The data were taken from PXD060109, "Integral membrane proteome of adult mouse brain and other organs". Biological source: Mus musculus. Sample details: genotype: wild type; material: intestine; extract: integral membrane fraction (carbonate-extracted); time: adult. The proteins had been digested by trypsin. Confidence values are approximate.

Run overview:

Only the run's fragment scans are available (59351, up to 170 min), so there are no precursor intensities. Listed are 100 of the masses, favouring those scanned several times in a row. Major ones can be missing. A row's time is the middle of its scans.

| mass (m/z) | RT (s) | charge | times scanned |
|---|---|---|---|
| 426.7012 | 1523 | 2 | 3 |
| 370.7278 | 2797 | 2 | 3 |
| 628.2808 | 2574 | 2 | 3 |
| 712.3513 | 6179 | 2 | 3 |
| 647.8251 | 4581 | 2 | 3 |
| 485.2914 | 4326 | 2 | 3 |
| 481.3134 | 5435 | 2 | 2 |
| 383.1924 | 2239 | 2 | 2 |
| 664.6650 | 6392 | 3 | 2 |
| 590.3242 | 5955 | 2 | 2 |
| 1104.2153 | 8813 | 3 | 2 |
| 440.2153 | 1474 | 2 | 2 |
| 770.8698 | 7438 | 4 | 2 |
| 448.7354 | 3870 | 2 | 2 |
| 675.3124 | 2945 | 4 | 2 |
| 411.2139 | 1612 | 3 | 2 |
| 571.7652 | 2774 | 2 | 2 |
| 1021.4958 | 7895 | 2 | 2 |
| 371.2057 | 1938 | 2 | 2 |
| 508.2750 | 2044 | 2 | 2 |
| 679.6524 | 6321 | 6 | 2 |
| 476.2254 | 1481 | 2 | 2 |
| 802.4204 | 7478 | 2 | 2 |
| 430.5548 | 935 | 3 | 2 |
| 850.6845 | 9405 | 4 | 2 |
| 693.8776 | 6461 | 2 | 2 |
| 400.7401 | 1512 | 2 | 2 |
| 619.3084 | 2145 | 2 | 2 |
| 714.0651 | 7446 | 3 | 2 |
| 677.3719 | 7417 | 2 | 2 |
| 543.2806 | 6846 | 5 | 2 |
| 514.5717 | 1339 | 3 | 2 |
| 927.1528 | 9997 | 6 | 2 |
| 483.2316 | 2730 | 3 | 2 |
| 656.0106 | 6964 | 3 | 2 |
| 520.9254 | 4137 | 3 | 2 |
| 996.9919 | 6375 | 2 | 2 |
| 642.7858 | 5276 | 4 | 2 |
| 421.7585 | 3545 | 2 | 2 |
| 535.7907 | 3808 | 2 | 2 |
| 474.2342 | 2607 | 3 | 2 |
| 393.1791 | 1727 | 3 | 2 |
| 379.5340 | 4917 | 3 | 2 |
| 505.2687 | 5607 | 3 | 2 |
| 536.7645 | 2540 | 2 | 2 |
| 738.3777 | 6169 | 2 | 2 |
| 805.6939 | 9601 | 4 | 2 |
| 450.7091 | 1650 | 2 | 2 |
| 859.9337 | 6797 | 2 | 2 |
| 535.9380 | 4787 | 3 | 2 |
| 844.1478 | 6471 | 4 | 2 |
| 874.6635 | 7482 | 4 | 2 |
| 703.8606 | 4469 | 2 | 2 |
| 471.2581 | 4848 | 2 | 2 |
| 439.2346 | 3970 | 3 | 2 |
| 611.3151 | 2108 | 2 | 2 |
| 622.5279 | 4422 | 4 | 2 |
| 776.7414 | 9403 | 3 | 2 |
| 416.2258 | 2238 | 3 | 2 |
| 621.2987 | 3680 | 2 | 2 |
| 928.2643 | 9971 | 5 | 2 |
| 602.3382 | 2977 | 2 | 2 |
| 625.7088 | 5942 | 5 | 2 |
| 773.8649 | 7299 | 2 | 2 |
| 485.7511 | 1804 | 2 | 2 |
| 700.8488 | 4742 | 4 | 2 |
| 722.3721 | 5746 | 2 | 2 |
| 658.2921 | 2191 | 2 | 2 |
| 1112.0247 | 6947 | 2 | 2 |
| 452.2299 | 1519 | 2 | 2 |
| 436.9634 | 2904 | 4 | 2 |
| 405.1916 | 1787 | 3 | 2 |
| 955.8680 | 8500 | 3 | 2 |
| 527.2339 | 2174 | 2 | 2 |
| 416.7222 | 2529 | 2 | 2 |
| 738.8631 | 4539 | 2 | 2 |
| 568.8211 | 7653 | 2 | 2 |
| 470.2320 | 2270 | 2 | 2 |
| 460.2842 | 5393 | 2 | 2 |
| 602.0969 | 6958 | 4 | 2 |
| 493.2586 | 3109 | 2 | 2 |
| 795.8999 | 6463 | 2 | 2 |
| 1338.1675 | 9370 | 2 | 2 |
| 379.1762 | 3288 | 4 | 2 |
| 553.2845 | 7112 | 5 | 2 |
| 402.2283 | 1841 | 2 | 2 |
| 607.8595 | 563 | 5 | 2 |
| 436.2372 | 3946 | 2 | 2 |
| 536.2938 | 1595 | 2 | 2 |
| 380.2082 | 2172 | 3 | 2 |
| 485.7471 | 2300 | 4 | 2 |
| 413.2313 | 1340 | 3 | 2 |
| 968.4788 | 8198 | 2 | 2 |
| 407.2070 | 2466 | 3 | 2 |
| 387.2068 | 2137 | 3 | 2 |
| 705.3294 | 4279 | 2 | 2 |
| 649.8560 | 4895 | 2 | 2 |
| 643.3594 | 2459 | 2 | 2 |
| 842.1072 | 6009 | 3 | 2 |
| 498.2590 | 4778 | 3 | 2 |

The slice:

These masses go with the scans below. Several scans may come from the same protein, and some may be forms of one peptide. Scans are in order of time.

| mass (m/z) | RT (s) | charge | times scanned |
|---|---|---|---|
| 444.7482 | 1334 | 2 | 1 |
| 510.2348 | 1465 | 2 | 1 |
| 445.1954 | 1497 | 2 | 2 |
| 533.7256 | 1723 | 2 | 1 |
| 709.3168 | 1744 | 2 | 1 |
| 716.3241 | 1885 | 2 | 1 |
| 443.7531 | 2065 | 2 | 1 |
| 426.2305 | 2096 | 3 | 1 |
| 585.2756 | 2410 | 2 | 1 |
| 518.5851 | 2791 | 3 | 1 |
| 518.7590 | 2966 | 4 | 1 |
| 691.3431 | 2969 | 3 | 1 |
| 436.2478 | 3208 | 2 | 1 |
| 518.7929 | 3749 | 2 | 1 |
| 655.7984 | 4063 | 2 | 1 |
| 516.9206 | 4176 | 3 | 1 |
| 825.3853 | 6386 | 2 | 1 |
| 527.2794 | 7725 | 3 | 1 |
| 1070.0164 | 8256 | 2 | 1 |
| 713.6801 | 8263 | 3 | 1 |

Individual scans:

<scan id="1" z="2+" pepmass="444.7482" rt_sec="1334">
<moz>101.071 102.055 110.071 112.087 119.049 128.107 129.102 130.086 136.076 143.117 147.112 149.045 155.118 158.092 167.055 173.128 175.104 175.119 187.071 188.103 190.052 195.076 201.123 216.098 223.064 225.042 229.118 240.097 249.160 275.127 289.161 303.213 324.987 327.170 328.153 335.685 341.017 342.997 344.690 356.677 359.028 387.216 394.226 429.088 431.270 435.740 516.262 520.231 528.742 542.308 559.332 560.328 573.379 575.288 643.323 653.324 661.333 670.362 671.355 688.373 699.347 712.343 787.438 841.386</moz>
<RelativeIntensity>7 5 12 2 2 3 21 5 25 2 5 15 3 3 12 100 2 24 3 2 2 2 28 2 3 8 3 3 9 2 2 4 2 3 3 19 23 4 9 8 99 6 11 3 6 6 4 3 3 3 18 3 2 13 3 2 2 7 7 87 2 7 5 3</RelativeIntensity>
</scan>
Plausible peptides:
* TVEQQKR (99%)
Explained peaks: {"101.071": "imm. Q", "102.055": "imm. E", "112.087": "imm. R-NH3", "158.092": "y1-NH3", "173.128": "a2", "175.119": "y1", "201.123": "b2", "229.118": "internal VE", "303.213": "y2", "335.685": "y5-H2O²⁺", "344.690": "y5²⁺", "394.226": "y6²⁺", "431.270": "y3", "435.740": "prec-H2O²⁺", "542.308": "y4-NH3", "559.332": "y4", "670.362": "y5-H2O", "688.373": "y5", "787.438": "y6"}

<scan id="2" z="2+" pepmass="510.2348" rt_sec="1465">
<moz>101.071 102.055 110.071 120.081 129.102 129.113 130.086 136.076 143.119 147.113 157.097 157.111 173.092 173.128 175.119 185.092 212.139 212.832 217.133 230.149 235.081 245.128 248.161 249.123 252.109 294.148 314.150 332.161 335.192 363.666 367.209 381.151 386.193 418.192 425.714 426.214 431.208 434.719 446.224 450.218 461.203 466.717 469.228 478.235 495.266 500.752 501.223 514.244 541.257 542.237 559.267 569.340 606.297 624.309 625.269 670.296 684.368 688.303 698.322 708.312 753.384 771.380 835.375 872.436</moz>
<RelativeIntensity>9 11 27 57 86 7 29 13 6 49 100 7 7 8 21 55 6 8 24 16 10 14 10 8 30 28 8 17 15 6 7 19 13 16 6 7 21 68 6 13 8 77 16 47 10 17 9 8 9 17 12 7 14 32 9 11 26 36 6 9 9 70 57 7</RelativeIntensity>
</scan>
Plausible peptides:
* SPFEQHM(+15.99)K (99%)
Explained peaks: {"101.071": "imm. Q", "102.055": "imm. E", "110.071": "imm. H", "120.081": "imm. F", "129.102": "y1-H2O", "130.086": "y1-NH3", "147.113": "y1", "157.097": "a2", "185.092": "b2", "217.133": "internal PF-CO", "230.149": "y2-CH4SO", "245.128": "internal PF", "294.148": "y2", "314.150": "b3-H2O", "332.161": "b3", "363.666": "b6²⁺", "367.209": "y3-CH4SO", "386.193": "y6-CH4SO²⁺", "418.192": "y6²⁺", "431.208": "y3", "434.719": "y7-CH4SO²⁺", "461.203": "b4", "466.717": "y7²⁺", "478.235": "prec-CH4SO²⁺", "495.266": "y4-CH4SO", "501.223": "prec-H2O²⁺", "541.257": "y4-H2O", "542.237": "y4-NH3", "559.267": "y4", "624.309": "y5-CH4SO", "670.296": "y5-H2O", "688.303": "y5", "708.312": "b6-H2O", "771.380": "y6-CH4SO", "835.375": "y6"}

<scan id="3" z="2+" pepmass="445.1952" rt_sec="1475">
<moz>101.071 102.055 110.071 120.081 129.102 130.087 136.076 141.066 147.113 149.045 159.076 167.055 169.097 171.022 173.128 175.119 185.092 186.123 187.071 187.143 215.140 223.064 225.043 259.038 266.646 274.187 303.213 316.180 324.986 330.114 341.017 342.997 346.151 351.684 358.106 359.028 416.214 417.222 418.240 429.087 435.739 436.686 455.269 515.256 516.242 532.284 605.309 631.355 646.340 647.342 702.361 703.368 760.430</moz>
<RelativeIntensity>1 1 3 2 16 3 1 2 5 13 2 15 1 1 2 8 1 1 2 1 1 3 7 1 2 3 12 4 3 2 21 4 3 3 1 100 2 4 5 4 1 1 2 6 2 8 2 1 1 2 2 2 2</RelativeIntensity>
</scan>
Plausible peptides:
* C(+39.99)DVNDKR (75%)
Explained peaks: {"175.119": "y1", "259.038": "b2", "266.646": "y4²⁺", "303.213": "y2", "316.180": "y5²⁺", "330.114": "a3", "358.106": "b3", "418.240": "y3", "436.686": "prec-NH3²⁺", "515.256": "y4-NH3", "532.284": "y4", "631.355": "y5"}

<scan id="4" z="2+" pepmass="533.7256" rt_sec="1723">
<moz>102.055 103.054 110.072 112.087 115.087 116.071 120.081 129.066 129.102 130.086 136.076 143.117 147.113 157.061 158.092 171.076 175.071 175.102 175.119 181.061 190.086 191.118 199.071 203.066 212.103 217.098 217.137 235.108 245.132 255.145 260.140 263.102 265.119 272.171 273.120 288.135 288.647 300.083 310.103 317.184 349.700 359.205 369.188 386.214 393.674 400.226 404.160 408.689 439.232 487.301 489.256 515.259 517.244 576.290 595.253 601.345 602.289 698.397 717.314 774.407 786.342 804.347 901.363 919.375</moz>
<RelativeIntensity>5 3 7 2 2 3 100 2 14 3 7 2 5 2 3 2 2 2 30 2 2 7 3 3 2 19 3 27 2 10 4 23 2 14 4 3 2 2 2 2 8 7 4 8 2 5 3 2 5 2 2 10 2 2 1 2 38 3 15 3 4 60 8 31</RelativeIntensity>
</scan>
Plausible peptides:
* FDSDSENPR (99%)
Explained peaks: {"102.055": "imm. E", "112.087": "imm. R-NH3", "120.081": "imm. F", "158.092": "y1-NH3", "175.071": "internal DS-CO", "175.119": "y1", "203.066": "internal DS", "212.103": "internal NP", "235.108": "a2", "255.145": "y2-NH3", "263.102": "b2", "272.171": "y2", "369.188": "y3-NH3", "386.214": "y3", "393.674": "y7-H2O²⁺", "515.259": "y4", "602.289": "y5", "717.314": "y6", "786.342": "y7-H2O", "804.347": "y7", "901.363": "y8-H2O", "919.375": "y8"}

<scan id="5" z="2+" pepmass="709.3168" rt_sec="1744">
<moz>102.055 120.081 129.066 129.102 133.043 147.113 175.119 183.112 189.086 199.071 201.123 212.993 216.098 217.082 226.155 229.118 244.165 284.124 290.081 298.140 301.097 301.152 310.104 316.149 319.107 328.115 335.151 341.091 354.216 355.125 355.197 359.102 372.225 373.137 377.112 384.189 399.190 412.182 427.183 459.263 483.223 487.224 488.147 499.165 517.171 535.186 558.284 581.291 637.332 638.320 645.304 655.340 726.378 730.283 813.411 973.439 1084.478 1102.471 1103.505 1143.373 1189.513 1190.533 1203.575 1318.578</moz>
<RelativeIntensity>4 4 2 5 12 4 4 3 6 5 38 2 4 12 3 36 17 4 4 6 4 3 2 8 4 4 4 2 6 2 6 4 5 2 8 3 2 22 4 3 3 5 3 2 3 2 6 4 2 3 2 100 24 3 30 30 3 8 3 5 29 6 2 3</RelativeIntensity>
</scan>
Plausible peptides:
* VESEC(+57.02)SAPGEQPK (99%)
Explained peaks: {"102.055": "imm. E", "129.102": "y1-H2O", "133.043": "imm. C(cam)", "147.113": "y1", "189.086": "internal ES-CO", "199.071": "internal ES-H2O", "201.123": "a2", "217.082": "internal ES", "226.155": "y2-H2O", "229.118": "b2", "244.165": "y2", "284.124": "internal PGE", "290.081": "internal EC(+57.02)", "298.140": "b3-H2O", "301.097": "internal C(+57.02)SA-H2O", "316.149": "b3", "319.107": "internal C(+57.02)SA", "354.216": "y3-H2O", "355.197": "y3-NH3", "359.102": "internal SEC(+57.02)-H2O", "372.225": "y3", "377.112": "internal SEC(+57.02)", "412.182": "internal PGEQ", "427.183": "b4-H2O", "487.224": "y9²⁺", "558.284": "y5", "637.332": "y6-H2O", "638.320": "y6-NH3", "655.340": "y6", "726.378": "y7", "813.411": "y8", "973.439": "y9", "1084.478": "y10-H2O", "1102.471": "y10", "1189.513": "y11"}

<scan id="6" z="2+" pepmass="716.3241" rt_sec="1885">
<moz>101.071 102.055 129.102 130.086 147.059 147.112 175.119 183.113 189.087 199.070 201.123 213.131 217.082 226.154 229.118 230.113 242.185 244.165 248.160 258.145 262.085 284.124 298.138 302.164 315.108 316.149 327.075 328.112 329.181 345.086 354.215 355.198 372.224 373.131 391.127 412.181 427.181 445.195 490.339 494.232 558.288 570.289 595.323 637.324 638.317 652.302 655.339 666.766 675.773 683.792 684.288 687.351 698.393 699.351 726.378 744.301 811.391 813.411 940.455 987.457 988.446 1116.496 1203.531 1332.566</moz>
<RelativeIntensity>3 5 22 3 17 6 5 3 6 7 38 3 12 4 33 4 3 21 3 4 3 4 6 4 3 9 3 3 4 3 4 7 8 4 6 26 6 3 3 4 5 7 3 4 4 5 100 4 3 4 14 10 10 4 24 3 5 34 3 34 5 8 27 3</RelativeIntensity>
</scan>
Relative to scan 5, this peptide measures about 14.01 Da heavier. The peaks in common include that scan's b3, y1, y2, y3, y5, y6, y7 and y8. Moved by the same mass, divided by the ion's charge: that scan's y9 to 987.457, y9²⁺ to 494.232, y10 to 1116.496, y11 to 1203.531.
Plausible peptides:
* VESEC(+71.04)SAPGEQPK (90%)
Explained peaks: {"101.071": "imm. Q", "102.055": "imm. E", "129.102": "y1-H2O", "130.086": "y1-NH3", "147.112": "y1", "189.087": "internal ES-CO", "199.070": "internal ES-H2O", "201.123": "a2", "217.082": "internal ES", "226.154": "y2-H2O", "229.118": "b2", "244.165": "y2", "262.085": "internal C(+71.04)S", "284.124": "internal PGE", "298.138": "b3-H2O", "316.149": "b3", "354.215": "y3-H2O", "355.198": "y3-NH3", "372.224": "y3", "391.127": "internal SEC(+71.04)", "412.181": "internal PGEQ", "427.181": "b4-H2O", "445.195": "b4", "494.232": "y9²⁺", "558.288": "y5", "637.324": "y6-H2O", "638.317": "y6-NH3", "655.339": "y6", "726.378": "y7", "813.411": "y8", "987.457": "y9", "1116.496": "y10", "1203.531": "y11", "1332.566": "y12"}

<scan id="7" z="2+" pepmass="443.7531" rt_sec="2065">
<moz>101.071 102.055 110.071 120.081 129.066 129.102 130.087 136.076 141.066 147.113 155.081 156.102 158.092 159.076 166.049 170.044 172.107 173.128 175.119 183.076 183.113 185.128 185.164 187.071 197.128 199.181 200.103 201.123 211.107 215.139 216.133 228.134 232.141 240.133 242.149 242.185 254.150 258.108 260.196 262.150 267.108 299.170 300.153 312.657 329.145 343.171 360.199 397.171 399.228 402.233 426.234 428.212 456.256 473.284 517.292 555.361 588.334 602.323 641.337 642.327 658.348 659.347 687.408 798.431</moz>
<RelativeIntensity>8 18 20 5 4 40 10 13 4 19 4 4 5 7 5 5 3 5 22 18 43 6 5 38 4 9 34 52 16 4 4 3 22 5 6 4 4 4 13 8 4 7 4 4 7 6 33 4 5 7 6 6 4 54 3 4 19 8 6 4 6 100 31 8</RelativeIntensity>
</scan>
Plausible peptides:
* AQVAQELK (99%)
Explained peaks: {"101.071": "imm. Q", "102.055": "imm. E", "129.102": "y1-H2O", "130.087": "y1-NH3", "147.113": "y1", "172.107": "a2", "183.076": "b2-NH3", "200.103": "b2", "242.185": "y2-H2O", "260.196": "y2", "299.170": "b3", "329.145": "internal AQE", "399.228": "y7-H2O²⁺", "428.212": "internal VAQE", "517.292": "y4", "588.334": "y5", "687.408": "y6", "798.431": "y7-NH3"}

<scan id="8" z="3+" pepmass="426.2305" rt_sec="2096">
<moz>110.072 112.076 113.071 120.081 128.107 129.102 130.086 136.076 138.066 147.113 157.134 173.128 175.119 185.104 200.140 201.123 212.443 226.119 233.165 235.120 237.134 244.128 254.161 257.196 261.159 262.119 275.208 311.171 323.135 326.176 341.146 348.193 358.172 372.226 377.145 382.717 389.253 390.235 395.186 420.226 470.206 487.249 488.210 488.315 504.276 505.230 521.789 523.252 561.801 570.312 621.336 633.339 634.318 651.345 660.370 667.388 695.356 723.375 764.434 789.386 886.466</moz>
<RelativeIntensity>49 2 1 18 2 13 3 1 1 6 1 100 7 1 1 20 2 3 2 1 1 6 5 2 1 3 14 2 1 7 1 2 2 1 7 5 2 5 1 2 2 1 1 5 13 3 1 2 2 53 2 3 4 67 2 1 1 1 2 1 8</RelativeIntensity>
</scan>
Plausible peptides:
* HPRPEGDVTLR (99%)
Explained peaks: {"110.072": "imm. H", "175.119": "y1", "235.120": "b2", "348.193": "y9³⁺", "372.226": "y3-NH3", "389.253": "y3", "395.186": "b7²⁺", "420.226": "prec-H2O³⁺", "488.315": "y4", "521.789": "y9²⁺", "561.801": "y10-NH3²⁺", "570.312": "y10²⁺", "660.370": "y6", "886.466": "y8"}

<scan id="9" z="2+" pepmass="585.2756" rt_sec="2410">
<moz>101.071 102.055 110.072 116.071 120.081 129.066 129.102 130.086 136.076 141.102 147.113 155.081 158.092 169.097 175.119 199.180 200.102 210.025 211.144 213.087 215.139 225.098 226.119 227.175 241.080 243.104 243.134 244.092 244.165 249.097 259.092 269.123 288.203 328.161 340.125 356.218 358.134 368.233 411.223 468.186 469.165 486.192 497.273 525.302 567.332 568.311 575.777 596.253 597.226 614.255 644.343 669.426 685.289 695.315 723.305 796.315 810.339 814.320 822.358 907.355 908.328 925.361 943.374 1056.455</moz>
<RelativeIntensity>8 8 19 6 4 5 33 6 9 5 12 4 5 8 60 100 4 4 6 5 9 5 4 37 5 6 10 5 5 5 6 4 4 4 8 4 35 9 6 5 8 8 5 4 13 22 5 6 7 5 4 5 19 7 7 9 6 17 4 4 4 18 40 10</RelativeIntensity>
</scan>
Plausible peptides:
* LLEEAQQHSD (99%)
Explained peaks: {"101.071": "imm. Q", "102.055": "imm. E", "110.072": "imm. H", "199.180": "a2", "200.102": "internal AQ", "215.139": "internal LE-CO", "225.098": "internal HS", "227.175": "b2", "241.080": "internal EE-H2O", "243.134": "internal LE", "259.092": "internal EE", "328.161": "internal AQQ", "340.125": "y3-H2O", "356.218": "b3", "358.134": "y3", "468.186": "y4-H2O", "469.165": "y4-NH3", "486.192": "y4", "597.226": "y5-NH3", "614.255": "y5", "685.289": "y6", "796.315": "y7-H2O", "814.320": "y7", "925.361": "y8-H2O", "943.374": "y8", "1056.455": "y9"}

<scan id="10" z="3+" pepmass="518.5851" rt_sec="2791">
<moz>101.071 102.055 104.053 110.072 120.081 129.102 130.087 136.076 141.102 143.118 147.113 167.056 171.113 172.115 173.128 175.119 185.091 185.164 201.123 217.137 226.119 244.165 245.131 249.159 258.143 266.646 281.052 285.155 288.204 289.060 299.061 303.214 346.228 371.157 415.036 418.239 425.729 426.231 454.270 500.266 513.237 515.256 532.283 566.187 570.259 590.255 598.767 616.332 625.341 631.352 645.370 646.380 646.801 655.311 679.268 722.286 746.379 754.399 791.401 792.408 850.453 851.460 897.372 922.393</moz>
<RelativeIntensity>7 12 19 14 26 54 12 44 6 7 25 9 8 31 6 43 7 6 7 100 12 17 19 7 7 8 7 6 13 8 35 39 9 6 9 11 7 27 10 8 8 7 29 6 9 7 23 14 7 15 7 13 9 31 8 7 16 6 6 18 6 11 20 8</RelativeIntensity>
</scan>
Plausible peptides:
* MILGNKC(+47.98)DVNDKR (90%)
Explained peaks: {"104.053": "imm. M", "143.118": "internal LG-CO", "171.113": "internal LG", "175.119": "y1", "217.137": "a2", "245.131": "b2", "266.646": "y4²⁺", "285.155": "internal LGN", "303.214": "y2", "418.239": "y3", "513.237": "y8²⁺", "515.256": "y4-NH3", "532.283": "y4", "570.259": "y9²⁺", "590.255": "y10-NH3²⁺", "598.767": "y10²⁺", "631.352": "y5", "646.801": "y11-NH3²⁺", "655.311": "y11²⁺", "746.379": "y6", "897.372": "y7"}

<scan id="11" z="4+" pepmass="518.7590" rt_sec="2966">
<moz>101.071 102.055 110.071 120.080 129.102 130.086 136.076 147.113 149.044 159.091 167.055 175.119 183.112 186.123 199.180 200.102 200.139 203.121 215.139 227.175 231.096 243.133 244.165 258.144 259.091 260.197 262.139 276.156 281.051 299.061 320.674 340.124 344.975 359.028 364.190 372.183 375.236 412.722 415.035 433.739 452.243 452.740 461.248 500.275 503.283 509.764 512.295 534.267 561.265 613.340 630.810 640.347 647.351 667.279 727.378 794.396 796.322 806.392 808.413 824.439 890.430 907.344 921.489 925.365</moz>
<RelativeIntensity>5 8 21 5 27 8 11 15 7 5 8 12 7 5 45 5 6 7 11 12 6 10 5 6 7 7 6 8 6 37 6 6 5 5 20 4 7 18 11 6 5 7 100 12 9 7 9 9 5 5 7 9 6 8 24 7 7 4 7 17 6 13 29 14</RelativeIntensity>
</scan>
Plausible peptides:
* LLEEAQQHSDPPNTHVTR (99%)
Explained peaks: {"101.071": "imm. Q", "102.055": "imm. E", "110.071": "imm. H", "175.119": "y1", "199.180": "a2", "200.102": "internal AQ", "227.175": "b2", "231.096": "internal EE-CO", "243.133": "y6³⁺", "259.091": "internal EE", "340.124": "internal HSD", "375.236": "y3", "412.722": "y7²⁺", "452.243": "y8-H2O²⁺", "452.740": "y8-NH3²⁺", "461.248": "y8²⁺", "509.764": "y9-H2O²⁺", "512.295": "y4", "613.340": "y5", "630.810": "y11²⁺", "727.378": "y6", "824.439": "y7", "890.430": "b16-NH3²⁺", "921.489": "y8"}

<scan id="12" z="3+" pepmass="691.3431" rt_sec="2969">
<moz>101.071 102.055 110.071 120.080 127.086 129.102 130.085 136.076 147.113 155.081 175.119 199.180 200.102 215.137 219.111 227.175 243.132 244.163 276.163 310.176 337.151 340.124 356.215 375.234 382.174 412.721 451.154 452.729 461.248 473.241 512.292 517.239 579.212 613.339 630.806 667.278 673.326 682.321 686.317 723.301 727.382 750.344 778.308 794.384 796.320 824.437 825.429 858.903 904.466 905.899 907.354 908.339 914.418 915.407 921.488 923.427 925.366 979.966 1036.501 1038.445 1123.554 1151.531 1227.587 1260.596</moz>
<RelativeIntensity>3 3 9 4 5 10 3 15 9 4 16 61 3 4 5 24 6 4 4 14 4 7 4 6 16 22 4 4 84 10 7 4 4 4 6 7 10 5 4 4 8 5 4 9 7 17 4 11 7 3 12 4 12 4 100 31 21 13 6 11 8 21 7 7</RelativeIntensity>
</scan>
The same neutral mass as scan 11, in a different charge state and at about the same time. Shared peaks include scan 11's y4, y5, y6, y7, y7²⁺, y8, y8²⁺ and y11²⁺.
Plausible peptides:
* LLEEAQQHSDPPNTHVTR (99%)
Explained peaks: {"101.071": "imm. Q", "102.055": "imm. E", "110.071": "imm. H", "175.119": "y1", "199.180": "a2", "200.102": "internal AQ", "215.137": "internal LE-CO", "227.175": "b2", "243.132": "internal LE", "276.163": "y2", "340.124": "internal HSD", "356.215": "b3", "375.234": "y3", "412.721": "y7²⁺", "452.729": "y8-NH3²⁺", "461.248": "y8²⁺", "512.292": "y4", "613.339": "y5", "630.806": "y11²⁺", "673.326": "b12²⁺", "686.317": "y12-NH3²⁺", "727.382": "y6", "750.344": "y13-NH3²⁺", "794.384": "y14²⁺", "824.437": "y7", "858.903": "y15²⁺", "904.466": "y8-NH3", "914.418": "y16-H2O²⁺", "921.488": "y8", "923.427": "y16²⁺", "979.966": "y17²⁺", "1036.501": "b9", "1123.554": "y10", "1151.531": "b10", "1260.596": "y11"}

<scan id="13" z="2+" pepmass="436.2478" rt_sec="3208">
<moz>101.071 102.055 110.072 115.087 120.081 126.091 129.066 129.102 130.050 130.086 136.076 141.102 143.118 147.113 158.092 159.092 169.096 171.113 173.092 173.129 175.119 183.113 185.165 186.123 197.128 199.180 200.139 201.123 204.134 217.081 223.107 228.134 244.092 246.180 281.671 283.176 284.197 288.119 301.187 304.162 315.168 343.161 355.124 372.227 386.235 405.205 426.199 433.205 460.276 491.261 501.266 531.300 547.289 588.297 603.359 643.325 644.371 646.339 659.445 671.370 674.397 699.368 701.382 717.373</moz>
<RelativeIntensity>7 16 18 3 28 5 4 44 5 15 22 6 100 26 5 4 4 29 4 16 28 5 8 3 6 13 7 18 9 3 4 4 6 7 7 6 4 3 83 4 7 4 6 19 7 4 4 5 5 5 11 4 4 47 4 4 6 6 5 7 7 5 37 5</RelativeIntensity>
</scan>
Plausible peptides:
* GILSEAPGK (99%)
Explained peaks: {"102.055": "imm. E", "129.102": "y1-H2O", "130.086": "y1-NH3", "141.102": "internal AP-CO", "143.118": "a2", "147.113": "y1", "169.096": "internal AP", "171.113": "b2", "173.129": "internal LS-CO", "183.113": "internal LS-H2O", "186.123": "y2-H2O", "201.123": "internal LS", "204.134": "y2", "217.081": "internal SE", "283.176": "y3-H2O", "284.197": "b3", "288.119": "internal SEA", "301.187": "y3", "372.227": "y4", "501.266": "y5", "588.297": "y6", "701.382": "y7"}

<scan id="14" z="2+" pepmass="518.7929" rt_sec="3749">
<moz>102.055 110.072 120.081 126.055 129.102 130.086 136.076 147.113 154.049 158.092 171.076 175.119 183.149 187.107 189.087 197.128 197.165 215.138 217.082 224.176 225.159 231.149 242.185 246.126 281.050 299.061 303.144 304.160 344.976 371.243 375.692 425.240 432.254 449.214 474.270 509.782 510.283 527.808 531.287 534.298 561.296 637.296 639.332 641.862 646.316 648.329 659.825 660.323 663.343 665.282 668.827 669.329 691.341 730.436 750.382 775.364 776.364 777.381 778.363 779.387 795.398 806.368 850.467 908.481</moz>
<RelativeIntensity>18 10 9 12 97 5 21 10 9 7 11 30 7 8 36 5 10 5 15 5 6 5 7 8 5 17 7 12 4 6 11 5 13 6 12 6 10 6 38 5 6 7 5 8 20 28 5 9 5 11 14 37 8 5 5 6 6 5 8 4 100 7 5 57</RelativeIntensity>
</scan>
Plausible peptides:
* KLFSELGSR (99%)
Explained peaks: {"102.055": "imm. E", "120.081": "imm. F", "158.092": "y1-NH3", "175.119": "y1", "224.176": "b2-H2O", "225.159": "b2-NH3", "242.185": "b2", "371.243": "b3-H2O", "432.254": "y4", "509.782": "prec-H2O²⁺", "510.283": "prec-NH3²⁺", "561.296": "y5", "648.329": "y6", "777.381": "y7-H2O", "778.363": "y7-NH3", "795.398": "y7", "908.481": "y8"}

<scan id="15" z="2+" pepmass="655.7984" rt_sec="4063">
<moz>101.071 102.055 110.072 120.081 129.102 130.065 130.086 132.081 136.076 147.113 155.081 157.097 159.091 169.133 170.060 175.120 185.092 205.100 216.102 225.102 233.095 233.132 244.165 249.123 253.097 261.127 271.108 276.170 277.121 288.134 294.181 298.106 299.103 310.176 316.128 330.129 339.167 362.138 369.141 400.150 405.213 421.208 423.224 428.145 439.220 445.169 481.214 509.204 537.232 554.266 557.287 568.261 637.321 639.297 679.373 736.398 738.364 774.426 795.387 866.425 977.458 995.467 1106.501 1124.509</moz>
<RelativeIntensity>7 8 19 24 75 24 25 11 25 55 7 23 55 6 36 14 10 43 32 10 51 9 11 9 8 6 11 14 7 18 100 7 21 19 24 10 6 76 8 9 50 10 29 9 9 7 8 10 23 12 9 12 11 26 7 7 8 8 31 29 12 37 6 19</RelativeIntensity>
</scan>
Plausible peptides:
* WEEAGVAEEYK (99%)
Explained peaks: {"102.055": "imm. E", "129.102": "y1-H2O", "130.086": "y1-NH3", "136.076": "imm. Y", "147.113": "y1", "159.091": "imm. W", "288.134": "a2", "310.176": "y2", "316.128": "b2", "330.129": "internal EEA", "421.208": "y3-H2O", "439.220": "y3", "445.169": "b3", "568.261": "y4", "639.297": "y5", "738.364": "y6", "795.387": "y7", "866.425": "y8", "977.458": "y9-H2O", "995.467": "y9", "1106.501": "y10-H2O", "1124.509": "y10"}

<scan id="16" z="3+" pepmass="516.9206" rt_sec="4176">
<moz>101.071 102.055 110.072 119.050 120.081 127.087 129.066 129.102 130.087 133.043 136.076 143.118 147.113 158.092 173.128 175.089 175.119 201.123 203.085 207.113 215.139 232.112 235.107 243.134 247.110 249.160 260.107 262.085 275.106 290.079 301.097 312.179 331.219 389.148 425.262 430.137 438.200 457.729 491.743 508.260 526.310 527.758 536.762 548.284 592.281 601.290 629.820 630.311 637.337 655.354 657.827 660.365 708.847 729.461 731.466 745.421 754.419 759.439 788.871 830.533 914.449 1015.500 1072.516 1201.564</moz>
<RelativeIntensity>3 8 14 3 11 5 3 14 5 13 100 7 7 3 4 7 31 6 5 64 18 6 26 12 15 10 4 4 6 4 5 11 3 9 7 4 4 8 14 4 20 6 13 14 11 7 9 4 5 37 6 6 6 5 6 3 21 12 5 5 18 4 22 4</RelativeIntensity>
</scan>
Plausible peptides:
* AYLEGTC(+57.02)VETLHR (99%)
Explained peaks: {"102.055": "imm. E", "110.072": "imm. H", "133.043": "imm. C(cam)", "136.076": "imm. Y", "158.092": "y1-NH3", "175.119": "y1", "207.113": "a2", "215.139": "internal TL", "232.112": "internal C(+57.02)V-CO", "235.107": "b2", "243.134": "internal LE", "260.107": "internal C(+57.02)V", "262.085": "internal TC(+57.02)", "312.179": "y2", "389.148": "internal C(+57.02)VE", "425.262": "y3", "457.729": "y7²⁺", "508.260": "y8²⁺", "526.310": "y4", "527.758": "y9-H2O²⁺", "536.762": "y9²⁺", "592.281": "y10-H2O²⁺", "601.290": "y10²⁺", "637.337": "y5-H2O", "655.354": "y5", "657.827": "y11²⁺", "754.419": "y6", "914.449": "y7", "1015.500": "y8", "1072.516": "y9", "1201.564": "y10"}

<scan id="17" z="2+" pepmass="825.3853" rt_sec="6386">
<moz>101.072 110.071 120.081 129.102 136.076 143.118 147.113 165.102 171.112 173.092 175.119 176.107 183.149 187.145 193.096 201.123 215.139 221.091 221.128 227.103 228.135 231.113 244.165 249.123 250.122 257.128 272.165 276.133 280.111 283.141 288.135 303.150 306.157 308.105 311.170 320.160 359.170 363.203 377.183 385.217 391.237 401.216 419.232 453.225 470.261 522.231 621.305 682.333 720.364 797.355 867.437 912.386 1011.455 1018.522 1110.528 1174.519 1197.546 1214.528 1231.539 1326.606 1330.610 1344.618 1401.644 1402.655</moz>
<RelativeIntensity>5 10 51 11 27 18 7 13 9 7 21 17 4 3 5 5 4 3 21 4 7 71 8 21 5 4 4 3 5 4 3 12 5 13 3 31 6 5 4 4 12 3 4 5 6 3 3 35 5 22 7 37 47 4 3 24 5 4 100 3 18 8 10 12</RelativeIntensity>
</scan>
Plausible peptides:
* FTAVGYVDDTQFMR (99%)
Explained peaks: {"101.072": "imm. Q", "120.081": "imm. F", "136.076": "imm. Y", "143.118": "internal AV-CO", "171.112": "internal AV", "173.092": "internal TA", "175.119": "y1", "193.096": "internal GY-CO", "221.091": "internal GY", "221.128": "a2", "228.135": "internal AVG", "231.113": "b2-H2O", "249.123": "b2", "276.133": "internal QF", "306.157": "y2", "320.160": "b3", "359.170": "internal TQF-H2O", "377.183": "internal TQF", "401.216": "b4-H2O", "419.232": "b4", "453.225": "y3", "621.305": "b6-H2O", "682.333": "y5", "720.364": "b7-H2O", "797.355": "y6", "912.386": "y7", "1011.455": "y8", "1174.519": "y9", "1197.546": "b11", "1231.539": "y10", "1326.606": "b12-H2O", "1330.610": "y11", "1344.618": "b12", "1401.644": "y12", "1402.655": "y12+i"}

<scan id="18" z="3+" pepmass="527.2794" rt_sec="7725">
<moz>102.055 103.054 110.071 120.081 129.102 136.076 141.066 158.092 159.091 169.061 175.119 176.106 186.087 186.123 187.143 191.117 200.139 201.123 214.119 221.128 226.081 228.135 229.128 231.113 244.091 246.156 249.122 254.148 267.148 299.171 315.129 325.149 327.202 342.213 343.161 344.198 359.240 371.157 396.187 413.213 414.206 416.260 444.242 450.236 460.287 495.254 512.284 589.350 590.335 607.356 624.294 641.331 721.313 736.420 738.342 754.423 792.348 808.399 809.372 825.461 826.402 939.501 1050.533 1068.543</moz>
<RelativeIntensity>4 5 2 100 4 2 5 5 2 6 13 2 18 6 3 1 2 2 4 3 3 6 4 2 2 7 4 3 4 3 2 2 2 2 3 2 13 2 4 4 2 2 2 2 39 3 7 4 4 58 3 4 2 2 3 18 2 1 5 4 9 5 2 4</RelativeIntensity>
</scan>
Plausible peptides:
* ANINVENAFFTLAR (99%)
Explained peaks: {"102.055": "imm. E", "120.081": "imm. F", "158.092": "a2", "169.061": "b2-NH3", "175.119": "y1", "186.087": "b2", "186.123": "internal NV-CO", "200.139": "internal NI-CO", "214.119": "internal NV", "221.128": "internal FT-CO", "226.081": "internal EN-H2O", "228.135": "internal NI", "229.128": "y2-NH3", "231.113": "internal FT-H2O", "244.091": "internal EN", "246.156": "y2", "249.122": "internal FT", "299.171": "b3", "315.129": "internal ENA", "325.149": "internal NVE-H2O", "327.202": "internal INV", "342.213": "y3-NH3", "343.161": "internal NVE", "359.240": "y3", "396.187": "b4-NH3", "413.213": "b4", "460.287": "y4", "495.254": "b5-NH3", "512.284": "b5", "589.350": "y5-H2O", "607.356": "y5", "624.294": "b6-NH3", "641.331": "b6", "736.420": "y6-H2O", "738.342": "b7-NH3", "754.423": "y6", "808.399": "b8-H2O", "809.372": "b8-NH3", "825.461": "y7", "826.402": "b8", "939.501": "y8", "1050.533": "y9-H2O", "1068.543": "y9"}

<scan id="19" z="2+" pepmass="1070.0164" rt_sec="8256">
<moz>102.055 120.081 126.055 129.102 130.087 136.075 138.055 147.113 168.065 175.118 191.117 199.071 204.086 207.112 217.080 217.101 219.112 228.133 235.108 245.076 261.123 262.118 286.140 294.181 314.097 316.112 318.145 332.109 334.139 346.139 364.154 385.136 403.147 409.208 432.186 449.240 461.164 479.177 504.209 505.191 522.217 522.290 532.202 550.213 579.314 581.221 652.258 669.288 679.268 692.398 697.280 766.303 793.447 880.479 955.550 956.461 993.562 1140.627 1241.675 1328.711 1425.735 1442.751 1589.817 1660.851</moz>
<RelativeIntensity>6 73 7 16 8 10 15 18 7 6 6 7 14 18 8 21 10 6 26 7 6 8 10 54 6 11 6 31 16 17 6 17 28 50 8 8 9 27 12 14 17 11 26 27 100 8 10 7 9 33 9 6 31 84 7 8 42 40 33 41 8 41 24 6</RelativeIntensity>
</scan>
Plausible peptides:
* FSEDAFNSTFISTIGIDFK (99%)
Explained peaks: {"102.055": "imm. E", "120.081": "imm. F", "129.102": "y1-H2O", "130.087": "y1-NH3", "147.113": "y1", "191.117": "internal AF-CO", "199.071": "internal SE-H2O", "207.112": "a2", "217.080": "internal SE", "219.112": "internal AF", "235.108": "b2", "245.076": "internal ED", "262.118": "internal FN", "286.140": "internal GID", "294.181": "y2", "314.097": "internal SED-H2O", "316.112": "internal EDA", "332.109": "internal SED", "334.139": "internal DAF", "346.139": "b3-H2O", "364.154": "b3", "403.147": "internal SEDA", "409.208": "y3", "449.240": "internal STFI", "461.164": "b4-H2O", "479.177": "b4", "522.217": "a5", "522.290": "y4", "532.202": "b5-H2O", "550.213": "b5", "579.314": "y5", "669.288": "a6", "679.268": "b6-H2O", "692.398": "y6", "697.280": "b6", "793.447": "y7", "880.479": "y8", "993.562": "y9", "1140.627": "y10", "1241.675": "y11", "1328.711": "y12", "1425.735": "y13-NH3", "1442.751": "y13", "1589.817": "y14", "1660.851": "y15"}

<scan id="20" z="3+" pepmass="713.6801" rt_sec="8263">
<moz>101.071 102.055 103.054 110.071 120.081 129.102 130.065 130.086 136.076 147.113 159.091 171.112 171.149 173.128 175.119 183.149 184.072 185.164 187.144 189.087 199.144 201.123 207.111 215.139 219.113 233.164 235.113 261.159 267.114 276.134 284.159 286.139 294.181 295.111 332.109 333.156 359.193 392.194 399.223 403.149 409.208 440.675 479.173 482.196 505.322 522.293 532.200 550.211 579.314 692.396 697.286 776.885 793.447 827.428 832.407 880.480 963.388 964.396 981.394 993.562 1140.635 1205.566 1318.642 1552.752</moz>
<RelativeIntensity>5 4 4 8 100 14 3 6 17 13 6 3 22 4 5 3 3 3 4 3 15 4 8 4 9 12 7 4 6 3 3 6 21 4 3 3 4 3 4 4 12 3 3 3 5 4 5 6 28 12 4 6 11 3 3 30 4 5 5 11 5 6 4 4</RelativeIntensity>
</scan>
Same neutral mass as scan 19, at another charge and at about the same time. Recurring here: that scan's y3, y4, y5, y6, y7, y8, y9 and y10.
Plausible peptides:
* FSEDAFNSTFISTIGIDFK (99%)
Explained peaks: {"102.055": "imm. E", "120.081": "imm. F", "129.102": "y1-H2O", "130.086": "y1-NH3", "147.113": "y1", "171.112": "internal IG", "173.128": "internal IS-CO", "187.144": "internal TI-CO", "189.087": "internal ST", "201.123": "internal IS", "207.111": "a2", "215.139": "internal TI", "219.113": "internal AF", "233.164": "internal FI-CO", "261.159": "internal FI", "286.139": "internal GID", "294.181": "y2", "332.109": "internal SED", "333.156": "internal AFN", "359.193": "internal STIG", "399.223": "internal IGID", "403.149": "internal SEDA", "409.208": "y3", "479.173": "b4", "522.293": "y4", "532.200": "b5-H2O", "550.211": "b5", "579.314": "y5", "692.396": "y6", "697.286": "b6", "793.447": "y7", "880.480": "y8", "981.394": "b9-H2O", "993.562": "y9", "1140.635": "y10"}

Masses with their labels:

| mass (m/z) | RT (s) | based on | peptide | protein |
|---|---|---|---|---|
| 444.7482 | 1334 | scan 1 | TVEQQKR | Rab8a |
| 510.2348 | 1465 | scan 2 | SPFEQHM(+15.99)K | Fam3a |
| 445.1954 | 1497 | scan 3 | C(+39.99)DVNDKR (uncertain) | Rab8a, if the peptide is right |
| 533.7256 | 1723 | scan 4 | FDSDSENPR | H2-T15 |
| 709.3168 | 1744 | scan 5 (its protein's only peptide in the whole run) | VESEC(+57.02)SAPGEQPK | Slc4a7 (rests on one peptide) |
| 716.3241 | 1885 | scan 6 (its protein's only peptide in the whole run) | VESEC(+71.04)SAPGEQPK | Slc4a7 (rests on one peptide) |
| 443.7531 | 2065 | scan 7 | AQVAQELK | Mul1 |
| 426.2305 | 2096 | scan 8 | HPRPEGDVTLR | H2-T15 |
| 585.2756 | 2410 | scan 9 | LLEEAQQHSD | H2-T15 |
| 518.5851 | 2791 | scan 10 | MILGNKC(+47.98)DVNDKR | Rab8a |
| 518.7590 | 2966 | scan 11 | LLEEAQQHSDPPNTHVTR | H2-T15 |
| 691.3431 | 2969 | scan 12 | LLEEAQQHSDPPNTHVTR | H2-T15 |
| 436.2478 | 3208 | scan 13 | GILSEAPGK | Mul1 |
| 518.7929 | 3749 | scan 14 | KLFSELGSR | Fam3a |
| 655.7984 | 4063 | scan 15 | WEEAGVAEEYK | H2-T15 |
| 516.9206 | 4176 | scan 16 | AYLEGTC(+57.02)VETLHR | H2-T15 |
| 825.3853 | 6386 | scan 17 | FTAVGYVDDTQFMR | H2-T15 |
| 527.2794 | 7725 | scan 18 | ANINVENAFFTLAR | Rab8a |
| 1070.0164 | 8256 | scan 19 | FSEDAFNSTFISTIGIDFK | Rab8a |
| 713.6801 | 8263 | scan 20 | FSEDAFNSTFISTIGIDFK | Rab8a |

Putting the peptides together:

- Scans 1, 10, 18, 19 and 20: 4 peptides of Ras-related protein Rab-8A (Rab8a, P55258). These scans cover residues 28-46, 117-129, 154-167 and 192-198 of its 207 residues. Scan 3 may belong here too.
- Scans 2 and 14: 2 peptides of Protein FAM3A (Fam3a, Q9D8T0). These scans cover residues 164-172 and 195-202 of its 230 residues.
- Scans 4, 8, 9, 11, 12, 15, 16 and 17: 7 peptides of Histocompatibility 2, T region locus 15 (H2-T15, A7VMS2). These scans cover residues 47-69 and 172-224 of its 374 residues.
- Scans 7 and 13: 2 peptides of Mitochondrial ubiquitin ligase activator of NFKB 1 (Mul1, Q8VCM5). These scans cover residues 33-40 and 53-61 of its 352 residues.